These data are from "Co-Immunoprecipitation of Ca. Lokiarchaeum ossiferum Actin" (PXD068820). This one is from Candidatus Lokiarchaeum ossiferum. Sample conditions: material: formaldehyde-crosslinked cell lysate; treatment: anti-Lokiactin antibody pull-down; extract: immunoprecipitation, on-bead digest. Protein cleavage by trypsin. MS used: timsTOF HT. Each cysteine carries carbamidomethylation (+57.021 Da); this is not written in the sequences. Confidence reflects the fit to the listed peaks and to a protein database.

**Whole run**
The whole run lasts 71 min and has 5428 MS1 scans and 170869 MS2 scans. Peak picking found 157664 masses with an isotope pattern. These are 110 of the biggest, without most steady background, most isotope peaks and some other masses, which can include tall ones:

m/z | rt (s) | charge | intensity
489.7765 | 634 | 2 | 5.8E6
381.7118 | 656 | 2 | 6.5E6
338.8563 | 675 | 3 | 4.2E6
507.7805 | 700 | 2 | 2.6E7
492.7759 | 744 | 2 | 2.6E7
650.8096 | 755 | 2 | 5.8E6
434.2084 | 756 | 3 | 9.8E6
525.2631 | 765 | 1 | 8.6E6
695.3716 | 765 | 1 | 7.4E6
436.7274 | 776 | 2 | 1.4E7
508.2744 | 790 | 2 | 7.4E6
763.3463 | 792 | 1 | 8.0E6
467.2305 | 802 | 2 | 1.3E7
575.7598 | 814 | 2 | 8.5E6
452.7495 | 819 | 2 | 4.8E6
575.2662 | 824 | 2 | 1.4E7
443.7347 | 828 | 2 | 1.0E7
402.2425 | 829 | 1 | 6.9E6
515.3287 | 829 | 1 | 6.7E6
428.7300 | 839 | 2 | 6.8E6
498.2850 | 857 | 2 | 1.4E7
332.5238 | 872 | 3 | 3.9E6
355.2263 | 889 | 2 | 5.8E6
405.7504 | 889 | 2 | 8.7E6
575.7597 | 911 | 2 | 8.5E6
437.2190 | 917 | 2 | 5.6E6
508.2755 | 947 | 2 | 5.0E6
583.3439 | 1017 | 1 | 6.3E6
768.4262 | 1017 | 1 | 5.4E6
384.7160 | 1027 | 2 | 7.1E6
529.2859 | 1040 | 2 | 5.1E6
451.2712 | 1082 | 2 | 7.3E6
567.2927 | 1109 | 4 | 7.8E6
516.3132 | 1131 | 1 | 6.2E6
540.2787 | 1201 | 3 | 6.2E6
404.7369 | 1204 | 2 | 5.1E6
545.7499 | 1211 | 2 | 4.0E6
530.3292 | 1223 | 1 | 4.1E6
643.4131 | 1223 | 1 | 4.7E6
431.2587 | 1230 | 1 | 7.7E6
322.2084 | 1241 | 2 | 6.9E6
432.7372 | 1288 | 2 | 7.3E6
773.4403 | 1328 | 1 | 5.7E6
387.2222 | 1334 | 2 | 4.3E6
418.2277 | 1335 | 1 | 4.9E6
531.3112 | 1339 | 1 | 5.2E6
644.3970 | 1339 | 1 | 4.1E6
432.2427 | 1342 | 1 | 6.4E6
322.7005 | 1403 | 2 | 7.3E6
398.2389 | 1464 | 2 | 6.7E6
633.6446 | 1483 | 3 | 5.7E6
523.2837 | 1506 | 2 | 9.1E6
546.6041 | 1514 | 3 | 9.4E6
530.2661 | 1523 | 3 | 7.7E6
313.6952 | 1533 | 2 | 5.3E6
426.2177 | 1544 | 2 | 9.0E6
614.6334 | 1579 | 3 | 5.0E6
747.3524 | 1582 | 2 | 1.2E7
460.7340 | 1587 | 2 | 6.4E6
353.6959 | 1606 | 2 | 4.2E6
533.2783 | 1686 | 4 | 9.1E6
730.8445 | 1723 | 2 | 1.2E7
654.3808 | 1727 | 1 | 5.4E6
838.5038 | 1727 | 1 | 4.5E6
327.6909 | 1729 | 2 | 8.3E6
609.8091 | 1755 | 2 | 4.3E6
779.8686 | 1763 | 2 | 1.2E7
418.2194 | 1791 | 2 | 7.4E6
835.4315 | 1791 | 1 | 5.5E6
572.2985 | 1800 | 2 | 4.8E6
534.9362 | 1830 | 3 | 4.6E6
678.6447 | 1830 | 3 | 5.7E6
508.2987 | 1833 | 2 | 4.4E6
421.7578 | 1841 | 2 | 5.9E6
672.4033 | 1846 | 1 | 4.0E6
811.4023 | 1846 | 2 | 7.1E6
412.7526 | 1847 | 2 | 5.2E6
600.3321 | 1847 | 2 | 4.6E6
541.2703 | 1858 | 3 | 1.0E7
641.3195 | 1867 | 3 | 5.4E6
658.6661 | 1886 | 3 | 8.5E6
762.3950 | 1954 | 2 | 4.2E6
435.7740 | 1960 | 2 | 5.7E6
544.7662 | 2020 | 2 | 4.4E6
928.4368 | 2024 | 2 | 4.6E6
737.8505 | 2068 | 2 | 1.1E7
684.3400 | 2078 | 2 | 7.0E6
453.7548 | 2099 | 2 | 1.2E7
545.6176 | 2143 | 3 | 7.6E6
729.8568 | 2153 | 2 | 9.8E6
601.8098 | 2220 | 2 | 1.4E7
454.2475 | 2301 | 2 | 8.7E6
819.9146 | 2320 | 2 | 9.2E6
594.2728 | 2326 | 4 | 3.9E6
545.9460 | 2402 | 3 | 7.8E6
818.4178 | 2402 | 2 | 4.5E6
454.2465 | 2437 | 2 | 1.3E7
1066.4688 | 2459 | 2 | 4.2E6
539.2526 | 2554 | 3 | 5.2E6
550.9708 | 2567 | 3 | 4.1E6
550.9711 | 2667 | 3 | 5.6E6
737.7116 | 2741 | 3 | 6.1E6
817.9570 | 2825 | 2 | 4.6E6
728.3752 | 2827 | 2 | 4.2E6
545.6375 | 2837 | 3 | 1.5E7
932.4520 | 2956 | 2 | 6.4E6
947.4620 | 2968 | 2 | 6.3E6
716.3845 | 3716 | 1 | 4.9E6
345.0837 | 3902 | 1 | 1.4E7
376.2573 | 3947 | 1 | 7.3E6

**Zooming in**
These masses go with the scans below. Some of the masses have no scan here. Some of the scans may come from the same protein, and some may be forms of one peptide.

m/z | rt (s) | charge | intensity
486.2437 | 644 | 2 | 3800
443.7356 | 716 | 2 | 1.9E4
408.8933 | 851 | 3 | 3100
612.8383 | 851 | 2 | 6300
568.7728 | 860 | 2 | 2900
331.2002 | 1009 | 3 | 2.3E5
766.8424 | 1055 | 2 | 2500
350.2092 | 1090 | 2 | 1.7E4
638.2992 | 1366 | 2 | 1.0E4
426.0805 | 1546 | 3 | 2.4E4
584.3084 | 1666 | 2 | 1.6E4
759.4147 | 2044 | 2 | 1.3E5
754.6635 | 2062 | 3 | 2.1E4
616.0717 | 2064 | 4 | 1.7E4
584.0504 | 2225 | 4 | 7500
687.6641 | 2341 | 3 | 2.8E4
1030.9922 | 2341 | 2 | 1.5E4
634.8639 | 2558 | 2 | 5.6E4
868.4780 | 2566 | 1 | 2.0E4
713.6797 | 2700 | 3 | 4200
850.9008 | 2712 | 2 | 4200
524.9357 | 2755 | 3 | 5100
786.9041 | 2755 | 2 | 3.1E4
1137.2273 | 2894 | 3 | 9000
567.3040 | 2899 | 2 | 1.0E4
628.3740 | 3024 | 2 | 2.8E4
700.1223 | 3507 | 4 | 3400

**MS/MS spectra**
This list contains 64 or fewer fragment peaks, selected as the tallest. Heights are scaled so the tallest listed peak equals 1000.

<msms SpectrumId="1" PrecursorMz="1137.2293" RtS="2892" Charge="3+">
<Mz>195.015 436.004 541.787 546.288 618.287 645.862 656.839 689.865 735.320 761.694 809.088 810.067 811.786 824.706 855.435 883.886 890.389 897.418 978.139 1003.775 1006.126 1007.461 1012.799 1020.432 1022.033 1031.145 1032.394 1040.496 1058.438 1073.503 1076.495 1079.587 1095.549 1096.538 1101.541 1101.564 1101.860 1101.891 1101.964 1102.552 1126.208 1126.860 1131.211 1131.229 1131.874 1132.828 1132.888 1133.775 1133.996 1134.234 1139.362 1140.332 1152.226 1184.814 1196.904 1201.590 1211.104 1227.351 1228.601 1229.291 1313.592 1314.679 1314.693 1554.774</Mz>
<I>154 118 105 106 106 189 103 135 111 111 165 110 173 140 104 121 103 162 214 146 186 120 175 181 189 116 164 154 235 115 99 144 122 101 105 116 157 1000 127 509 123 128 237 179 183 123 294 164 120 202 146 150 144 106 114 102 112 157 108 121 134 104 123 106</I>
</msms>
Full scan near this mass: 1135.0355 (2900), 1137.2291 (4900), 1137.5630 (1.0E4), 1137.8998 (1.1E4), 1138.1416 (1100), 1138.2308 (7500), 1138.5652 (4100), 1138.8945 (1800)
Suggested sequence: QSSGLYSLSSVVSVTSSSQPVTCNVAHP(ox)ATNTK
P(correct): 15%
Next best: QSSGLYSLSSVVSVTSSSQPVTCNVAH(ox)PATNTK - 10%
The peaks do not settle the modification site.
Peak annotations, assuming the first: y8 855.435, y21^2+ 1101.541, b6-18 618.287, precursor-18^3+ 1131.211

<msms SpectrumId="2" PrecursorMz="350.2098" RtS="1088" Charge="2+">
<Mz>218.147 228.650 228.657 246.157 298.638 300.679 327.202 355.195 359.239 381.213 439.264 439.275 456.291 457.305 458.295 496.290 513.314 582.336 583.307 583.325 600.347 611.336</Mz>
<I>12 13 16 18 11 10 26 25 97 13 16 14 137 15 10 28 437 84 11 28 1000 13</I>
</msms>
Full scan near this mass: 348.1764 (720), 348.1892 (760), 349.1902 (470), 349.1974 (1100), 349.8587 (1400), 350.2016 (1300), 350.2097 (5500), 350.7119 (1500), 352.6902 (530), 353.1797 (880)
Suggested sequence: VSGPIAR
P(correct): 99%
Next best: nothing close
Source protein: Large ribosomal subunit protein uL14 (rpl14, A0ABY6HUT2)
Peak annotations: y2 246.157, y3 359.239, y4 456.291, y4^2+ 228.650, y5 513.314, y6 600.347, y6^2+ 300.679, y4-17 439.264, y5-17 496.290, y6-18 582.336, y6-17 583.325, internal-SGPI 355.195

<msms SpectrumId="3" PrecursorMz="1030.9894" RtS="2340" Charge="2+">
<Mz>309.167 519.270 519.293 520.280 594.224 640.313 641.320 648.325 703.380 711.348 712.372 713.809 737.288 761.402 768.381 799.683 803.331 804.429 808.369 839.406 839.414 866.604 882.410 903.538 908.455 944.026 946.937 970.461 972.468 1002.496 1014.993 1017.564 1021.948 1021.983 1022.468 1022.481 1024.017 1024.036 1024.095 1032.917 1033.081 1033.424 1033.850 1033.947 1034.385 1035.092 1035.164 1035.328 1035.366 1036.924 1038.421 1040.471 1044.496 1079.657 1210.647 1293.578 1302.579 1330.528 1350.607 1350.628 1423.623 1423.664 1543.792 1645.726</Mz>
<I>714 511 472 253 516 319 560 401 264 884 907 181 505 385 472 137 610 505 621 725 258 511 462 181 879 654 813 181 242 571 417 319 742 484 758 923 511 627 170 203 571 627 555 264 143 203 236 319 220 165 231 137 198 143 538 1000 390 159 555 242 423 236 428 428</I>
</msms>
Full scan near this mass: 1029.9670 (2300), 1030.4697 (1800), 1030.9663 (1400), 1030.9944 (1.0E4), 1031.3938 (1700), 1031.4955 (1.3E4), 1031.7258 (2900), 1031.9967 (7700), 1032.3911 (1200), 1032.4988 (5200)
Suggested sequence: GLQFGHAGAMAGSDLETAEAK
P(correct): 99%
Next best: nothing close
Source protein: ATP citrate synthase (NEF87_000072, A0ABY6HJT3)
Peak annotations: y5 519.270, y6 648.325, y7 761.402, y13 1293.578, y14 1350.628, y17^2+ 808.369, y20^2+ 1002.496, b6 640.313, b7 711.348, b8 768.381, b9 839.414, b10 970.461, precursor-18^2+ 1021.983, precursor-17^2+ 1022.481

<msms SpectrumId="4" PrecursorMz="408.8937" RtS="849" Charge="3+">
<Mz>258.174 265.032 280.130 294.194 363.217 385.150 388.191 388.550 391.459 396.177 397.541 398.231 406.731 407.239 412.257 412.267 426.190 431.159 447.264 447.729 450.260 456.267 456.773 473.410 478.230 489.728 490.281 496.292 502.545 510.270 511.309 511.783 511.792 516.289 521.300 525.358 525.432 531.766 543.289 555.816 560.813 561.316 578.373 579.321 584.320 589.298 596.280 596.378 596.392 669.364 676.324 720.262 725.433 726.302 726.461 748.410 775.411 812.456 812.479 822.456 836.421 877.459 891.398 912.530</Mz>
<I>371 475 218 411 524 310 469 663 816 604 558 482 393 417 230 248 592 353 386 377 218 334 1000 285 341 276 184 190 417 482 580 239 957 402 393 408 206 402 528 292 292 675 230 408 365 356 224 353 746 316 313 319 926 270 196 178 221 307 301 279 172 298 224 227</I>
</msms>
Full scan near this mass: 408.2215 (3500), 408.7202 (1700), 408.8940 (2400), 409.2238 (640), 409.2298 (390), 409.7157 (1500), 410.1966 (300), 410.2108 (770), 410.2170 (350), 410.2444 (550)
Suggested sequence: NAQVSEAIHKK
P(correct): 99%
Next best: nothing close
Source protein: Band 7 domain-containing protein (NEF87_004764, A0ABY6I1A3)
Peak annotations: y3 412.267, y4 525.358, y5 596.392, y6 725.433, y6^2+ 363.217, y7 812.456, y7^2+ 406.731, y8^2+ 456.267, y10^2+ 555.816, y8-18^2+ 447.264, y9-17^2+ 511.783

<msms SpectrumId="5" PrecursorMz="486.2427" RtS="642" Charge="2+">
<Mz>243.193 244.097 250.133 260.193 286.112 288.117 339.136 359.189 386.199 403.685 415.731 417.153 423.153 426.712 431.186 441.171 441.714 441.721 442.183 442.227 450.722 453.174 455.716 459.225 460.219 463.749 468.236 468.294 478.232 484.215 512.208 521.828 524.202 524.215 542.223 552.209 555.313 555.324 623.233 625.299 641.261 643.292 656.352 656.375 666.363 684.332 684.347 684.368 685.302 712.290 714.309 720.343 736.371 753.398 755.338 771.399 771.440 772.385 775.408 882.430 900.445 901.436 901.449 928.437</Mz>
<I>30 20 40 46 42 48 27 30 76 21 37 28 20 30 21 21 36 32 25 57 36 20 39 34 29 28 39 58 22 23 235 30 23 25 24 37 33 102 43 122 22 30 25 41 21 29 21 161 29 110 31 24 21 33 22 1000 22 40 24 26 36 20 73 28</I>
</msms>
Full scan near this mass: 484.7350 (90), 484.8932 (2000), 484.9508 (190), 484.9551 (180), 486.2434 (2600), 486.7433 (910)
Suggested sequence: AESESHAIK
P(correct): 99%
Next best: nothing close
Source protein: Band 7 domain-containing protein (NEF87_004764, A0ABY6I1A3)
Peak annotations: y2 260.193, y4 468.294, y5 555.324, y6 684.368, y7 771.399, y7^2+ 386.199, y8 900.445, y8^2+ 450.722, b3 288.117, b6 641.261, b7 712.290, y6-18 666.363, y7-18 753.398, y8-18 882.430, y8-18^2+ 441.721, b6-18 623.233, internal-SESH 441.171

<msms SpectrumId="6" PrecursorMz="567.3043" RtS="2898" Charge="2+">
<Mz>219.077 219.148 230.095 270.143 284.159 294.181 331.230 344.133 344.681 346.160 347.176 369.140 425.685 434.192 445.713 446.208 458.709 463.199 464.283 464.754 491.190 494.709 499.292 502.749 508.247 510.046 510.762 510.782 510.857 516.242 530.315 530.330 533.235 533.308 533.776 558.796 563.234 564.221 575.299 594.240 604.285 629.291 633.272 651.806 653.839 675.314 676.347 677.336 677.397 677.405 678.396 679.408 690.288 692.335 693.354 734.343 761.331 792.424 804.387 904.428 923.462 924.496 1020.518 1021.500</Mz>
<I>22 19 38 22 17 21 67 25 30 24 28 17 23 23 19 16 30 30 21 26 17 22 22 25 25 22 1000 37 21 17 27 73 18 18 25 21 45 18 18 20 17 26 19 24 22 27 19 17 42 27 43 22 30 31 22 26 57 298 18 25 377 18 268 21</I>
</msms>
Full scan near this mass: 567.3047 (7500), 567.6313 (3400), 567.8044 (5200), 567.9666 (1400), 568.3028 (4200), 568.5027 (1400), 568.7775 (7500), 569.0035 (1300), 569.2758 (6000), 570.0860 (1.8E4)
Suggested sequence: IPMDFAQALK
P(correct): 99%
Next best: nothing close
Source protein: ATP citrate synthase (NEF87_000072, A0ABY6HJT3)
Peak annotations: y3 331.230, y5 530.330, y6 677.397, y7 792.424, y8 923.462, y9 1020.518, y9^2+ 510.762, b5 604.285, b6 675.314, precursor-17^2+ 558.796, internal-PMDFAQ 690.288

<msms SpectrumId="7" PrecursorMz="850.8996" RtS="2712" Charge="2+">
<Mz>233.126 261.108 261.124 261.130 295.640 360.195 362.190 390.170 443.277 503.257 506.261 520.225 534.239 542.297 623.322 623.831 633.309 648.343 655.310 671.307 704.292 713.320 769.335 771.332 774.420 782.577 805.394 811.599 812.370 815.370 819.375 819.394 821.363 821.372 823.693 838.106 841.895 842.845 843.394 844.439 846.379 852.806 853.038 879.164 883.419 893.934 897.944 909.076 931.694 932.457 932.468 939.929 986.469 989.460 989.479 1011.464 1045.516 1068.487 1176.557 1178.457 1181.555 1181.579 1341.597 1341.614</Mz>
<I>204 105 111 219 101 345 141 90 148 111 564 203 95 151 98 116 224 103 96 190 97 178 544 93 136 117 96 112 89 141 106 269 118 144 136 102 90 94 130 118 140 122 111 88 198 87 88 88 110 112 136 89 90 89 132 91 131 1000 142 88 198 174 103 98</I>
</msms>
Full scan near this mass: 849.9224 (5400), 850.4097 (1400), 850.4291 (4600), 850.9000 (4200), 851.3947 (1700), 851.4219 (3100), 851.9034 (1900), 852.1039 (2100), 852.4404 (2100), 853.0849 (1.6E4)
Suggested sequence: M(ox)LVCLGEIGGTDEYK
P(correct): 99%
Next best: nothing close
Source protein: ATP citrate synthase (NEF87_000072, A0ABY6HJT3)
Peak annotations: y7 769.335, y9 1011.464, y10 1068.487, y12 1341.597, y12^2+ 671.307, b2 261.124, b3 360.195, b4 520.225, b5 633.309, b7 819.375, b8 932.457, b9 989.479, precursor-18^2+ 841.895

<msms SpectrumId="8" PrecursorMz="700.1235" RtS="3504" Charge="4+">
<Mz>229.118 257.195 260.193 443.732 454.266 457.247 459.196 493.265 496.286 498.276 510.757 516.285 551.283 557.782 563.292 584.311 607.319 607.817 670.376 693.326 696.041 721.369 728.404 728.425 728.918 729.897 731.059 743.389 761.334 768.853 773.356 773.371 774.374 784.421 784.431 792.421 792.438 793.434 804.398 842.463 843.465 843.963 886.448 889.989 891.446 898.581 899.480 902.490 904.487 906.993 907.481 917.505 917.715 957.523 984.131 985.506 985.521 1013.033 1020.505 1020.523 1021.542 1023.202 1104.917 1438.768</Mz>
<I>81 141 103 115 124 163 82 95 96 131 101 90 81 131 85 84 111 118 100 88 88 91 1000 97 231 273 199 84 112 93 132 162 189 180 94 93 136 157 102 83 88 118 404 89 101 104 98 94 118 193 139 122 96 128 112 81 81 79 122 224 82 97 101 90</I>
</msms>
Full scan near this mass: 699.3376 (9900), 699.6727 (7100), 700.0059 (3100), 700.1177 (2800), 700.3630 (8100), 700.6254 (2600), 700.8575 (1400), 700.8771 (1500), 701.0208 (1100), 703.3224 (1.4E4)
Against scan 6, the neutral mass is about 1663.87 Da heavier. Shared peaks include that scan's y7, y9 and y9^2+.
Suggested sequence: SEGKIEEIVEVEPPKIPMDFAQALK
P(correct): 90%
Next best: nothing close
Source protein: ATP citrate synthase (NEF87_000072, A0ABY6HJT3)
Peak annotations: y2 260.193, y7 792.421, y9 1020.523, y9^2+ 510.757, y13^2+ 728.404, y15^2+ 842.463, y16^2+ 906.993, b7 773.371, b8 886.448, b8^2+ 443.732, b9 985.521, b9^2+ 493.265, b10^2+ 557.782, b11^2+ 607.319, y13-17 1438.768, y14-17^2+ 784.421, a9 957.523, b11^2+ isotope 607.817

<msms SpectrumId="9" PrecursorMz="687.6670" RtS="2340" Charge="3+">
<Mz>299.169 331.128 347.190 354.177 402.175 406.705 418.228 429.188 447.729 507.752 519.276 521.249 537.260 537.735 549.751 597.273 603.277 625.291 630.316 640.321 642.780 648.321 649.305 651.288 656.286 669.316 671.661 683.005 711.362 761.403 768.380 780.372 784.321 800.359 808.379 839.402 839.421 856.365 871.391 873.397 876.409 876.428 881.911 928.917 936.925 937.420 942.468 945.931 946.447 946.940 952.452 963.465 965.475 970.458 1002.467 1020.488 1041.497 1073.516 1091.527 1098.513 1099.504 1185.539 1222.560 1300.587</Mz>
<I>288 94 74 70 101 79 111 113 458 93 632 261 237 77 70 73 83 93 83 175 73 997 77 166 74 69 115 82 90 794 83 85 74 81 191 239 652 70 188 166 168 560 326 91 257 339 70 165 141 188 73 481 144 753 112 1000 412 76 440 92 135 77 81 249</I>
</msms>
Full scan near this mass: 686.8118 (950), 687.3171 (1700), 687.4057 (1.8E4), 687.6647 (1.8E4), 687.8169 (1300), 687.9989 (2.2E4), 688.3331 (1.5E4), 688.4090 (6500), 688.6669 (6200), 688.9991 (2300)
Same neutral mass as scan 3, at another charge and at about the same time. The peaks in common include that scan's b7, b8, b9, b10, y5, y6, y7 and y17^2+.
Suggested sequence: GLQFGHAGAMAGSDLETAEAK
P(correct): 99%
Next best: nothing close
Source protein: ATP citrate synthase (NEF87_000072, A0ABY6HJT3)
Peak annotations: y3 347.190, y4 418.228, y5 519.276, y6 648.321, y7 761.403, y8 876.428, y9 963.465, y10 1020.488, y11 1091.527, y12 1222.560, y17^2+ 808.379, y18^2+ 881.911, y19^2+ 945.931, y20^2+ 1002.467, b3 299.169, b6 640.321, b7 711.362, b8 768.380, b9 839.421, b10 970.458, b11 1041.497, b11^2+ 521.249, b12 1098.513, b12^2+ 549.751, b13 1185.539, b14 1300.587, y6-18 630.316, y9-17 946.447, y11-18 1073.516, y11-18^2+ 537.260, y12-17^2+ 603.277, y18-17^2+ 873.397, y19-18^2+ 936.925, y19-17^2+ 937.420, b10-18 952.452, a10 942.468

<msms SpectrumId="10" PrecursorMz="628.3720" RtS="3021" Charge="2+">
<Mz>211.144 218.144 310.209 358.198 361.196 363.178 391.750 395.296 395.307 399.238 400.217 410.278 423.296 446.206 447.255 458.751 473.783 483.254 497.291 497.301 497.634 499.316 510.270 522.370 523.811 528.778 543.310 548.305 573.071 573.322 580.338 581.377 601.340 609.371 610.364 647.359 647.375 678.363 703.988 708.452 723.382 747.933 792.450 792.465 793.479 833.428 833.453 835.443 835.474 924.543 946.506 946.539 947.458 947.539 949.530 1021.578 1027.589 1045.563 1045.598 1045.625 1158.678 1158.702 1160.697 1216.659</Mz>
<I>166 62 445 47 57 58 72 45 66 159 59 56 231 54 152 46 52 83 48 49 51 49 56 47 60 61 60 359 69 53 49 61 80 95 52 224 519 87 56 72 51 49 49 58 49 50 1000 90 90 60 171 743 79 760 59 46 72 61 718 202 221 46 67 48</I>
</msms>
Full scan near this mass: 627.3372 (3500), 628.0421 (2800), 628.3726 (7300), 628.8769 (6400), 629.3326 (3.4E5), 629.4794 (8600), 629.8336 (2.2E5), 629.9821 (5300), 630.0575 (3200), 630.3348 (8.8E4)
Suggested sequence: PLVIWVTGTAAK
P(correct): 99%
Next best: nothing close
Source protein: ATP citrate synthase (NEF87_000072, A0ABY6HJT3)
Peak annotations: y5 447.255, y6 548.305, y7 647.375, y8 833.453, y9 946.539, y10 1045.598, y11 1158.678, b2 211.144, b3 310.209, b4 423.296, b5 609.371, b6 708.452, y10-18 1027.589, a5 581.377, internal-VIW 399.238, y9 isotope 947.539

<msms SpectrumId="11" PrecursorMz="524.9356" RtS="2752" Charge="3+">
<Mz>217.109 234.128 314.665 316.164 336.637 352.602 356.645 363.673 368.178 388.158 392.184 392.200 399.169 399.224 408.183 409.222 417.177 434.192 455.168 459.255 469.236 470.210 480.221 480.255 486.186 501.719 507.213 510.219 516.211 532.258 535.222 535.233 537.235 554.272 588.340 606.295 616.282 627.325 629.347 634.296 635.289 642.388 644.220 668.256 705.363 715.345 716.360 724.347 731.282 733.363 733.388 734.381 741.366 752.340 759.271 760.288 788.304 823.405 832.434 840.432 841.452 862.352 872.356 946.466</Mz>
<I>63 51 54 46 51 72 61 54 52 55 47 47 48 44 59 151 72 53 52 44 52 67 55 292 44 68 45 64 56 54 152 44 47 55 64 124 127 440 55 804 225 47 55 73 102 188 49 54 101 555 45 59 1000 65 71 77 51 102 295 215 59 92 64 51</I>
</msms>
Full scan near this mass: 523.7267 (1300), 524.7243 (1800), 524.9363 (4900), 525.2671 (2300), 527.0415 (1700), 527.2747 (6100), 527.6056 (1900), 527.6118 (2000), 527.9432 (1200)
Suggested sequence: HPNADVVVNFASFR
P(correct): 99%
Next best: nothing close
Source protein: ATP citrate synthase (NEF87_000072, A0ABY6HJT3)
Peak annotations: y3 409.222, y4 480.255, y5 627.325, y6 741.366, y7 840.432, b5 535.222, b6 634.296, b7 733.363, b8 832.434, b9 946.466, y3-17 392.200, y6-17 724.347, y7-17 823.405, b2-18 217.109, b6-18 616.282, b7-18 715.345, a6 606.295, a7 705.363

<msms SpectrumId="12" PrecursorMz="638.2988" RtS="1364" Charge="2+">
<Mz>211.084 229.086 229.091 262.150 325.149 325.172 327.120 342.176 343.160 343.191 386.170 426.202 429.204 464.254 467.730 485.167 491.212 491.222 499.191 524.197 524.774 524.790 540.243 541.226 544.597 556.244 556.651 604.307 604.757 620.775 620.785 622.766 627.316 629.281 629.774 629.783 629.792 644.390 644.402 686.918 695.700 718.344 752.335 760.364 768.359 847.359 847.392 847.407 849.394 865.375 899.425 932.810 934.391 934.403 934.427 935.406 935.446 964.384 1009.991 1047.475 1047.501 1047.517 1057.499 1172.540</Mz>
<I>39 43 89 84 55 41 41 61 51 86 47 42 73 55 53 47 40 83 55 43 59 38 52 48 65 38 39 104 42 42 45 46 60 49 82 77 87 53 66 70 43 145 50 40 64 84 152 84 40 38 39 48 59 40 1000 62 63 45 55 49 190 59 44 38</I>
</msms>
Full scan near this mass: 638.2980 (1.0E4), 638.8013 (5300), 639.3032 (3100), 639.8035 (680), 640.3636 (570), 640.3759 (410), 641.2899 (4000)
Suggested sequence: NNISENLNDSR
P(correct): 99%
Next best: nothing close
Source protein: Phosphoserine phosphatase (NEF87_004048, A0ABY6HWM6)
Peak annotations: y2 262.150, y4 491.222, y5 604.307, y6 718.344, y7 847.392, y8 934.427, y9 1047.501, b2 229.091, b3 342.176, b4 429.204, b8 899.425, b2-18 211.084, b3-17 325.149, b5-18 540.243, b5-17 541.226, b7-17 768.359, precursor-17^2+ 629.783, internal-LND 343.160

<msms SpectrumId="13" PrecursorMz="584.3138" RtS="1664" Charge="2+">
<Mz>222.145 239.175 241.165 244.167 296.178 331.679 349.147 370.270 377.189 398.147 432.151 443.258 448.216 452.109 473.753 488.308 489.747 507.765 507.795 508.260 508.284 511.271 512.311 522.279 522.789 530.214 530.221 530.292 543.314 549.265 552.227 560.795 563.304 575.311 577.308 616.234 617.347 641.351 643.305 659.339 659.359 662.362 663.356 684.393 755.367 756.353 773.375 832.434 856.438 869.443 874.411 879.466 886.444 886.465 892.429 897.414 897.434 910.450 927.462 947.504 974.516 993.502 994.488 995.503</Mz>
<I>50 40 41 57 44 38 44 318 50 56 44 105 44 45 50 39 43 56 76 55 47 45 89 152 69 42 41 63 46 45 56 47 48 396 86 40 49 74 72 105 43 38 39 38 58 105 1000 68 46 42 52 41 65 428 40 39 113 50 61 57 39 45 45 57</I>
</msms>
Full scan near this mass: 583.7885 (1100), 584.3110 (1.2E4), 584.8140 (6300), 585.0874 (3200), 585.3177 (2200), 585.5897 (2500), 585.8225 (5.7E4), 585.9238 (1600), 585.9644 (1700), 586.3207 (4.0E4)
Suggested sequence: unknown

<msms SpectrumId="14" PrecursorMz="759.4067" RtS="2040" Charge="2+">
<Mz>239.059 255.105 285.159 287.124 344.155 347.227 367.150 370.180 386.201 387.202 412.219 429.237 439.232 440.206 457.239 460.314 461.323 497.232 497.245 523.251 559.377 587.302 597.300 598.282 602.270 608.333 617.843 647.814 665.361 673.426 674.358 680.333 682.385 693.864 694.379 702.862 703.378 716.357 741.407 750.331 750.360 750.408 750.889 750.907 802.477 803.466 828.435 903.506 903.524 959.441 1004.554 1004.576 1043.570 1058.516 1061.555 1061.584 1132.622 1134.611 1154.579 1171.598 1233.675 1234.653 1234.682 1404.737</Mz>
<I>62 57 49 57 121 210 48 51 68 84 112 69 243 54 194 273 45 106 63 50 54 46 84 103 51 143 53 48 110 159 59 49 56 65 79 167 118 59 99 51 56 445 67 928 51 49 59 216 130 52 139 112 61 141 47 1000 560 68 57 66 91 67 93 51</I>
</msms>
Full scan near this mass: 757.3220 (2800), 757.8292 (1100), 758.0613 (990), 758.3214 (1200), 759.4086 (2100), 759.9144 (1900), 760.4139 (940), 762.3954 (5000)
Suggested sequence: IGNTAGTTENVILSK
P(correct): 99%
Next best: nothing close
Source protein: ATP citrate synthase (NEF87_000072, A0ABY6HJT3)
Peak annotations: y3 347.227, y4 460.314, y5 559.377, y6 673.426, y7 802.477, y8 903.506, y9 1004.554, y10 1061.584, y11 1132.622, y12 1233.675, y13^2+ 674.358, y14 1404.737, y14^2+ 702.862, b3 285.159, b4 386.201, b5 457.239, b8 716.357, b10 959.441, b11 1058.516, b12 1171.598, y10-18 1043.570, y12-18^2+ 608.333, y13-18^2+ 665.361, y14-18^2+ 693.864, b5-18 439.232, b5-17 440.206, b6-17 497.232, b7-18 597.300, b7-17 598.282, b12-17 1154.579, precursor-18^2+ 750.408, precursor-17^2+ 750.907, internal-GNTA 344.155, y12 isotope 1234.682

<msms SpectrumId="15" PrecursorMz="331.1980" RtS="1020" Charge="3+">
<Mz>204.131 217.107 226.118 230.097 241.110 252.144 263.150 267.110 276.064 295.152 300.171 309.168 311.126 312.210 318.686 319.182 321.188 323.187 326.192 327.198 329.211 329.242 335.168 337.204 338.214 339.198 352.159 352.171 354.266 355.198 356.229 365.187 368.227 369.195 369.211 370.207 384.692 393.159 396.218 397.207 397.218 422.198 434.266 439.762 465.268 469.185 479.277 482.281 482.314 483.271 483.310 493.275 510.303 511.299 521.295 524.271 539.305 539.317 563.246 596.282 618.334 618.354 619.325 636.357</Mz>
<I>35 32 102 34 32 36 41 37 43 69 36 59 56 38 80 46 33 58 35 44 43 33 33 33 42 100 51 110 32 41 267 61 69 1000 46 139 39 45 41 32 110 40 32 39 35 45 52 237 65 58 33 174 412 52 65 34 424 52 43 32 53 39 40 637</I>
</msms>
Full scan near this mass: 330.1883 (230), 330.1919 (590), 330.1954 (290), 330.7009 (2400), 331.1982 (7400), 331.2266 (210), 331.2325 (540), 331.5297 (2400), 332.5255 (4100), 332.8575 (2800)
Suggested sequence: KNIPGIGHR
P(correct): 99%
Next best: nothing close
Source protein: ATP citrate synthase (NEF87_000072, A0ABY6HJT3)
Peak annotations: y3 369.195, y4 482.281, y5 539.305, y6 636.357, y6^2+ 318.686, b3 356.229, b5 510.303, y2-17 295.152, y3-17 352.171, y6-17 619.325, b2-17 226.118, b5-17 493.275

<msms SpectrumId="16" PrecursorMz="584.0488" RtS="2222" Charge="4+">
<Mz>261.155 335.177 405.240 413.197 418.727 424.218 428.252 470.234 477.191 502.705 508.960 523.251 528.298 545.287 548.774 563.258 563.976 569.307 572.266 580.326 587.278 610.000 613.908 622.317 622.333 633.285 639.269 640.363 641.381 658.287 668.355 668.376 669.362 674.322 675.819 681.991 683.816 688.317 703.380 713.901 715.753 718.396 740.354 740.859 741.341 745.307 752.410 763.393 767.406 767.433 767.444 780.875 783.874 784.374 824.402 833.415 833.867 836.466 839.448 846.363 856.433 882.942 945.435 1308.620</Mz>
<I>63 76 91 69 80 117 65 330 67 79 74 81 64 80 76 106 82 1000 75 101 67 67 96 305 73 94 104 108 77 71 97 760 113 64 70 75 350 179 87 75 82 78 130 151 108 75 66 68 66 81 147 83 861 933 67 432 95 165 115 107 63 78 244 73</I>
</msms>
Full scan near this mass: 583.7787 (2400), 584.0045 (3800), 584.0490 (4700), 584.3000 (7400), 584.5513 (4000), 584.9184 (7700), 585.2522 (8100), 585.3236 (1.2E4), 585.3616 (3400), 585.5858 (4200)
Suggested sequence: RPTDVVVSISDDRGDVPTYNK
P(correct): 90%
Next best: nothing close
Source protein: ATP citrate synthase (NEF87_000072, A0ABY6HJT3)
Peak annotations: y2 261.155, y3 424.218, y5 622.317, y12^2+ 683.816, y13^2+ 740.354, y14^2+ 783.874, y15^2+ 833.415, y16^2+ 882.942, b4 470.234, b5 569.307, b6 668.376, b7 767.444, b16^2+ 856.433, y6-18 703.380, y15-18^2+ 824.402, b8-18 836.466, b8-18^2+ 418.727, b14-17^2+ 740.859, y14^2+ isotope 784.374

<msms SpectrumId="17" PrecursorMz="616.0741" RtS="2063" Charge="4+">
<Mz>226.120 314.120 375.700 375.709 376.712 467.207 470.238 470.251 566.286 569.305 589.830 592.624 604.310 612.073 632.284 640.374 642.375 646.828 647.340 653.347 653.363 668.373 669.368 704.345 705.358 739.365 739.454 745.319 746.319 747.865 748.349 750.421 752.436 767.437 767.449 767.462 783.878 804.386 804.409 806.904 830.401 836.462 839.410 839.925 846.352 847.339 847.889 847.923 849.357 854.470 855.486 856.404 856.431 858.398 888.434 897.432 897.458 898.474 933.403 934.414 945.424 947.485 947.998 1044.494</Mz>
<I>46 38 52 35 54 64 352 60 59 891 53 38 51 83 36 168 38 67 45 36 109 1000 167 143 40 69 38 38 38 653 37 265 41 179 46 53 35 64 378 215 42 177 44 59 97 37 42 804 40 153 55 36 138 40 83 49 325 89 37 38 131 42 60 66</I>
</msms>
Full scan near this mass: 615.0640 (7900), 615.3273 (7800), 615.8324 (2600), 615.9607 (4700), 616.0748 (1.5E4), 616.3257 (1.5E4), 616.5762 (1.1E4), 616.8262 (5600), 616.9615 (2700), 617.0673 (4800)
Against scan 16, this peptide measures about 128.10 Da heavier. The peaks in common include scan 16's b4, b5, b6, b7 and b16^2+. Shifted by that mass, divided by the ion's charge: scan 16's y5 to 750.421 (y6 here), y12^2+ to 747.865 (y13^2+ here), y13^2+ to 804.409 (y14^2+ here), y14^2+ to 847.923 (y15^2+ here), y15^2+ to 897.458 (y16^2+ here).
Suggested sequence: RPTDVVVSISDDRGDVPTYNKK
P(correct): 99%
Next best: nothing close
Source protein: ATP citrate synthase (NEF87_000072, A0ABY6HJT3)
Peak annotations: y5 653.363, y6 750.421, y6^2+ 375.709, y11^2+ 646.828, y12^2+ 704.345, y13^2+ 747.865, y14^2+ 804.409, y15^2+ 847.923, y16^2+ 897.458, b4 470.238, b5 569.305, b6 668.373, b7 767.437, b8 854.470, b15^2+ 806.904, b16^2+ 856.431, y8-17 947.485, y15-17^2+ 839.410, y16-18^2+ 888.434, b8-18 836.462, a6 640.374, internal-PTYNK 604.310

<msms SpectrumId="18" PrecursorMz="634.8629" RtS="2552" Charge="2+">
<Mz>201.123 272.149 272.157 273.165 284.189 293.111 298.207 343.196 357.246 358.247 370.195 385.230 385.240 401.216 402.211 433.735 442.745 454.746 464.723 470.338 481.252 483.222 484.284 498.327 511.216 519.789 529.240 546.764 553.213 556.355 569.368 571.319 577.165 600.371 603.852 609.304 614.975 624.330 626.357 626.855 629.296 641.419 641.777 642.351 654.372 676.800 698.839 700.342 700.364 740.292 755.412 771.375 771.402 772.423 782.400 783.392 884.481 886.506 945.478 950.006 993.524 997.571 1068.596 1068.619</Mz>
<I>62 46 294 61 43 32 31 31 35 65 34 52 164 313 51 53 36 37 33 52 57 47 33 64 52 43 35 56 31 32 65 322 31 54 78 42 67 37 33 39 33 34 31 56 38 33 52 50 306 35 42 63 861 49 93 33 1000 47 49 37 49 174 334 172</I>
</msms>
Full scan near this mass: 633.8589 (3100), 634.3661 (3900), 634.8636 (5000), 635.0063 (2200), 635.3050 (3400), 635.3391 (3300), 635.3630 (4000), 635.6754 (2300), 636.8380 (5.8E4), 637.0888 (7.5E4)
Suggested sequence: TVAIIAEGIPER
P(correct): 99%
Next best: nothing close
Source protein: ATP citrate synthase (NEF87_000072, A0ABY6HJT3)
Peak annotations: y3 401.216, y5 571.319, y6 700.364, y7 771.402, y8 884.481, y8^2+ 442.745, y9 997.571, y10 1068.596, b2 201.123, b3 272.157, b4 385.240, b5 498.327, b6 569.368, y8-18^2+ 433.735, a4 357.246, precursor-17^2+ 626.357, precursor-17^2+ isotope 626.855

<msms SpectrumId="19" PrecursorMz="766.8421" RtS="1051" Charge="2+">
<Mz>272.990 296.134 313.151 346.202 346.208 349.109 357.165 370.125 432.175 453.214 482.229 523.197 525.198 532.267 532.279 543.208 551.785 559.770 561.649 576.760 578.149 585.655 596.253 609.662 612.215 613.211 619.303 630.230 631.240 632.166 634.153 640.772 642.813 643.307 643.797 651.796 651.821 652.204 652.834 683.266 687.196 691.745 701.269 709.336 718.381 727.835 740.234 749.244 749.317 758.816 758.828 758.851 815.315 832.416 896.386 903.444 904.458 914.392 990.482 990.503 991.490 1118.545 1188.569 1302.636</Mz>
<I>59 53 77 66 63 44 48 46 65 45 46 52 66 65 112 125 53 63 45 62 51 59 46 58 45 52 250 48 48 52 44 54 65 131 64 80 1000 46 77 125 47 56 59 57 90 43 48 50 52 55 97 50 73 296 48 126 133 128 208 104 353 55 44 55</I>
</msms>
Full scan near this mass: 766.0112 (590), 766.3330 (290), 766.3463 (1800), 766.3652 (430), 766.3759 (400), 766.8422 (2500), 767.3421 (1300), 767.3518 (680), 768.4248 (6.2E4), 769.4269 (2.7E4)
Suggested sequence: DDPSQSANVSGEAQK
P(correct): 75%
Next best: nothing close
Peak annotations: y3 346.208, y5 532.267, y6 619.303, y7 718.381, y8 832.416, y9 903.444, y10 990.482, y11 1118.545, y11^2+ 559.770, y13 1302.636, y13^2+ 651.821, y14^2+ 709.336, b5 543.208, b6 630.230, b7 701.269, b8 815.315, b9 914.392, y12-17 1188.569, y13-18^2+ 642.813, y13-17^2+ 643.307, b5-18 525.198, b6-18 612.215, b6-17 613.211, b7-18 683.266, b9-18 896.386, internal-PSQ 313.151

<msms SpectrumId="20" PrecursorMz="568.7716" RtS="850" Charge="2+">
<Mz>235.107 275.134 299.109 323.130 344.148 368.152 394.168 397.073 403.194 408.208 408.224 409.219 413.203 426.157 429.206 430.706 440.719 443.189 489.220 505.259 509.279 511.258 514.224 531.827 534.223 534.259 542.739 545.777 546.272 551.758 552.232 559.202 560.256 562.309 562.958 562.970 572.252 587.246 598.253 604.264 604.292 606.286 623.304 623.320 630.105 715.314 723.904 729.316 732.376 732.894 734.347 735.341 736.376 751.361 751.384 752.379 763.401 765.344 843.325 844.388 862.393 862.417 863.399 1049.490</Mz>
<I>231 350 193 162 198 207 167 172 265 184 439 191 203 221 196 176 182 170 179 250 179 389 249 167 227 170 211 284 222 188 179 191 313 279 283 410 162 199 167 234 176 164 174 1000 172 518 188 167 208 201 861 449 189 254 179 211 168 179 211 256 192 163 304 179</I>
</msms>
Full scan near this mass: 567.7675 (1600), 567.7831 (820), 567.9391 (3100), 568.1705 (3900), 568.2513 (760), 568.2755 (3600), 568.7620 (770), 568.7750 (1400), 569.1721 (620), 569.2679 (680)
Suggested sequence: ADAQQNTFNK
P(correct): 40%
Next best: nothing close
Peak annotations: y3 408.224, y4 509.279, y5 623.320, y6 751.384, b5 514.224, b7 729.316, y5-17 606.286, y6-17 734.347, y7-17 862.417, b4-18 368.152, precursor-17^2+ 560.256, internal-DAQQ 443.189

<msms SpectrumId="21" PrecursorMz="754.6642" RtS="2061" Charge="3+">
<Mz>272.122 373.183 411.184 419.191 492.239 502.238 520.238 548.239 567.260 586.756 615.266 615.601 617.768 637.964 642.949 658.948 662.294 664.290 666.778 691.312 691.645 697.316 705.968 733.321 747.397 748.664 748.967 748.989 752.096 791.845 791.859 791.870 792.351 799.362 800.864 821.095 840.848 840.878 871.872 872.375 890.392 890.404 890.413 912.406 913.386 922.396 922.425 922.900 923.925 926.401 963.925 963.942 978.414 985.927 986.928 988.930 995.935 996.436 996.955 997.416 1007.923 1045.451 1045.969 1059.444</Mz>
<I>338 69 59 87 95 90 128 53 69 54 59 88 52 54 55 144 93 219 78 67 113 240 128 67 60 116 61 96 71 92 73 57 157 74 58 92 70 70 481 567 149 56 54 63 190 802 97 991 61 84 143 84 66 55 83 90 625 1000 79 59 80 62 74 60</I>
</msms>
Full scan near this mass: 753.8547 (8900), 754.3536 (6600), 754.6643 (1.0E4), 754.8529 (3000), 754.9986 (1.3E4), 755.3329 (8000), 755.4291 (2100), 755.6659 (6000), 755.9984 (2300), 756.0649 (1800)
Suggested sequence: GDVFTCSVM(ox)HEALHNHYTQ
P(correct): 75%
Next best: GDVFTCSVMH(ox)EALHNHYTQ - 15%
The peaks do not settle the modification site.
Peak annotations, assuming the first: y3 411.184, y4 548.239, y5 662.294, y6 799.362, y8^2+ 492.239, y13^2+ 791.859, y14^2+ 871.872, y15^2+ 922.396, y16^2+ 995.935, y16^3+ 664.290, y17^2+ 1045.451, y17^3+ 697.316, b3 272.122, b4 419.191, b5 520.238, b16^2+ 926.401, b17^2+ 1007.923, y15-64^2+ 890.392, y15-18^2+ 913.386, y16-64^2+ 963.925, y16-18^2+ 986.928, b5-18 502.238, b12-18^2+ 666.778, b14-18^2+ 791.845, precursor-18^3+ 748.664, precursor-17^3+ 748.989, b14-18^2+ isotope 792.351, y14^2+ isotope 872.375, y15^2+ isotope 922.900, y16^2+ isotope 996.436

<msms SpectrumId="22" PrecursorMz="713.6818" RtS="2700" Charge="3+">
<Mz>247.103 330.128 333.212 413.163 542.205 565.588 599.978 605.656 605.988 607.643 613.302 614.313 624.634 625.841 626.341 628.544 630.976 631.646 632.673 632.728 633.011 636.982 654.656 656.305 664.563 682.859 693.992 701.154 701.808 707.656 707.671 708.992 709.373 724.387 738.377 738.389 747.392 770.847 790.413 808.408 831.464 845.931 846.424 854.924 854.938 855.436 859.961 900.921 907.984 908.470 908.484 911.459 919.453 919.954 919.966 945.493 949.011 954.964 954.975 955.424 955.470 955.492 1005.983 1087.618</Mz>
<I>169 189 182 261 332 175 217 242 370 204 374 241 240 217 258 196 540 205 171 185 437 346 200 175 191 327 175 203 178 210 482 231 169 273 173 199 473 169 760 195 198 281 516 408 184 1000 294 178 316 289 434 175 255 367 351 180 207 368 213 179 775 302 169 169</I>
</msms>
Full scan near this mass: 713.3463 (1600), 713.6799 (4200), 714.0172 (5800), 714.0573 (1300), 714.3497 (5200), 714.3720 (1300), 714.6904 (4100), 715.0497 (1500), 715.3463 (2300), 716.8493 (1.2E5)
Suggested sequence: ETAEESQNYHLLYLDVSK
P(correct): 99%
Next best: nothing close
Source protein: Phosphoserine phosphatase (NEF87_004048, A0ABY6HWM6)
Peak annotations: y3 333.212, y6 724.387, y9 1087.618, y10^2+ 625.841, y11^2+ 682.859, y13^2+ 790.413, y14^2+ 854.924, y15^2+ 919.453, y15^3+ 613.302, y16^2+ 954.975, y16^3+ 636.982, y12-17^2+ 738.377, y14-18^2+ 845.931, y14-17^2+ 846.424, b4-18 413.163, b5-18 542.205, precursor-18^3+ 707.671, internal-AEE 330.128, y10^2+ isotope 626.341, y15^2+ isotope 919.954

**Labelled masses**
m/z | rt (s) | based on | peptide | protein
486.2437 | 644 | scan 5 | AESESHAIK | Band 7 domain-containing protein (A0ABY6I1A3)
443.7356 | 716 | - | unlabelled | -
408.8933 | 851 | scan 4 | NAQVSEAIHKK | Band 7 domain-containing protein (A0ABY6I1A3)
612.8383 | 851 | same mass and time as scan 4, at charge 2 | NAQVSEAIHKK | Band 7 domain-containing protein (A0ABY6I1A3)
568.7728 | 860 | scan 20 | ADAQQNTFNK (only a guess) | -
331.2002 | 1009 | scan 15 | KNIPGIGHR | ATP citrate synthase (A0ABY6HJT3)
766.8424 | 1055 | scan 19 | DDPSQSANVSGEAQK (uncertain) | -
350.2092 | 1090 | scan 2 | VSGPIAR | rpl14
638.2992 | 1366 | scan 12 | NNISENLNDSR | Phosphoserine phosphatase (A0ABY6HWM6)
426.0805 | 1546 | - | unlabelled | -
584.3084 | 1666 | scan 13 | unlabelled | -
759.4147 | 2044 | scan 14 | IGNTAGTTENVILSK | ATP citrate synthase (A0ABY6HJT3)
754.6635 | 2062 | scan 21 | GDVFTCSVM(ox)HEALHNHYTQ (site uncertain) | -
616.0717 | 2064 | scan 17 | RPTDVVVSISDDRGDVPTYNKK | ATP citrate synthase (A0ABY6HJT3)
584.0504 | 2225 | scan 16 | RPTDVVVSISDDRGDVPTYNK | ATP citrate synthase (A0ABY6HJT3)
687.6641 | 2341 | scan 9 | GLQFGHAGAMAGSDLETAEAK | ATP citrate synthase (A0ABY6HJT3)
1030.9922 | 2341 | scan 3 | GLQFGHAGAMAGSDLETAEAK | ATP citrate synthase (A0ABY6HJT3)
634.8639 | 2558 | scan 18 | TVAIIAEGIPER | ATP citrate synthase (A0ABY6HJT3)
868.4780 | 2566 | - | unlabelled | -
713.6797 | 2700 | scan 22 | ETAEESQNYHLLYLDVSK | Phosphoserine phosphatase (A0ABY6HWM6)
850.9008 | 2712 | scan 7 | M(ox)LVCLGEIGGTDEYK | ATP citrate synthase (A0ABY6HJT3)
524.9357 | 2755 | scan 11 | HPNADVVVNFASFR | ATP citrate synthase (A0ABY6HJT3)
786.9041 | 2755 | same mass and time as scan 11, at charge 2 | HPNADVVVNFASFR | ATP citrate synthase (A0ABY6HJT3)
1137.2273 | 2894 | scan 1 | QSSGLYSLSSVVSVTSSSQPVTCNVAHP(ox)ATNTK (only a guess) | -
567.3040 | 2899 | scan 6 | IPMDFAQALK | ATP citrate synthase (A0ABY6HJT3)
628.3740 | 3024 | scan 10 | PLVIWVTGTAAK | ATP citrate synthase (A0ABY6HJT3)
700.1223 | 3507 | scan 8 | SEGKIEEIVEVEPPKIPMDFAQALK | ATP citrate synthase (A0ABY6HJT3)

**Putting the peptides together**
- Scans 3, 6, 7, 8, 9, 10, 11, 14, 15, 16, 17 and 18: 11 peptides of ATP citrate synthase (NEF87_000072, A0ABY6HJT3). These scans cover residues 79-92, 109-120, 152-166, 228-242, 255-266, 271-291, 322-346, 352-373 and 485-493 of its 610 residues.
- Scans 4 and 5: 2 peptides of Band 7 domain-containing protein (NEF87_004764, A0ABY6I1A3). These scans cover residues 201-211 and 291-299 of its 406 residues.
- Scans 12 and 22: 2 peptides of Phosphoserine phosphatase (NEF87_004048, A0ABY6HWM6). These scans cover residues 180-190 and 290-307 of its 401 residues.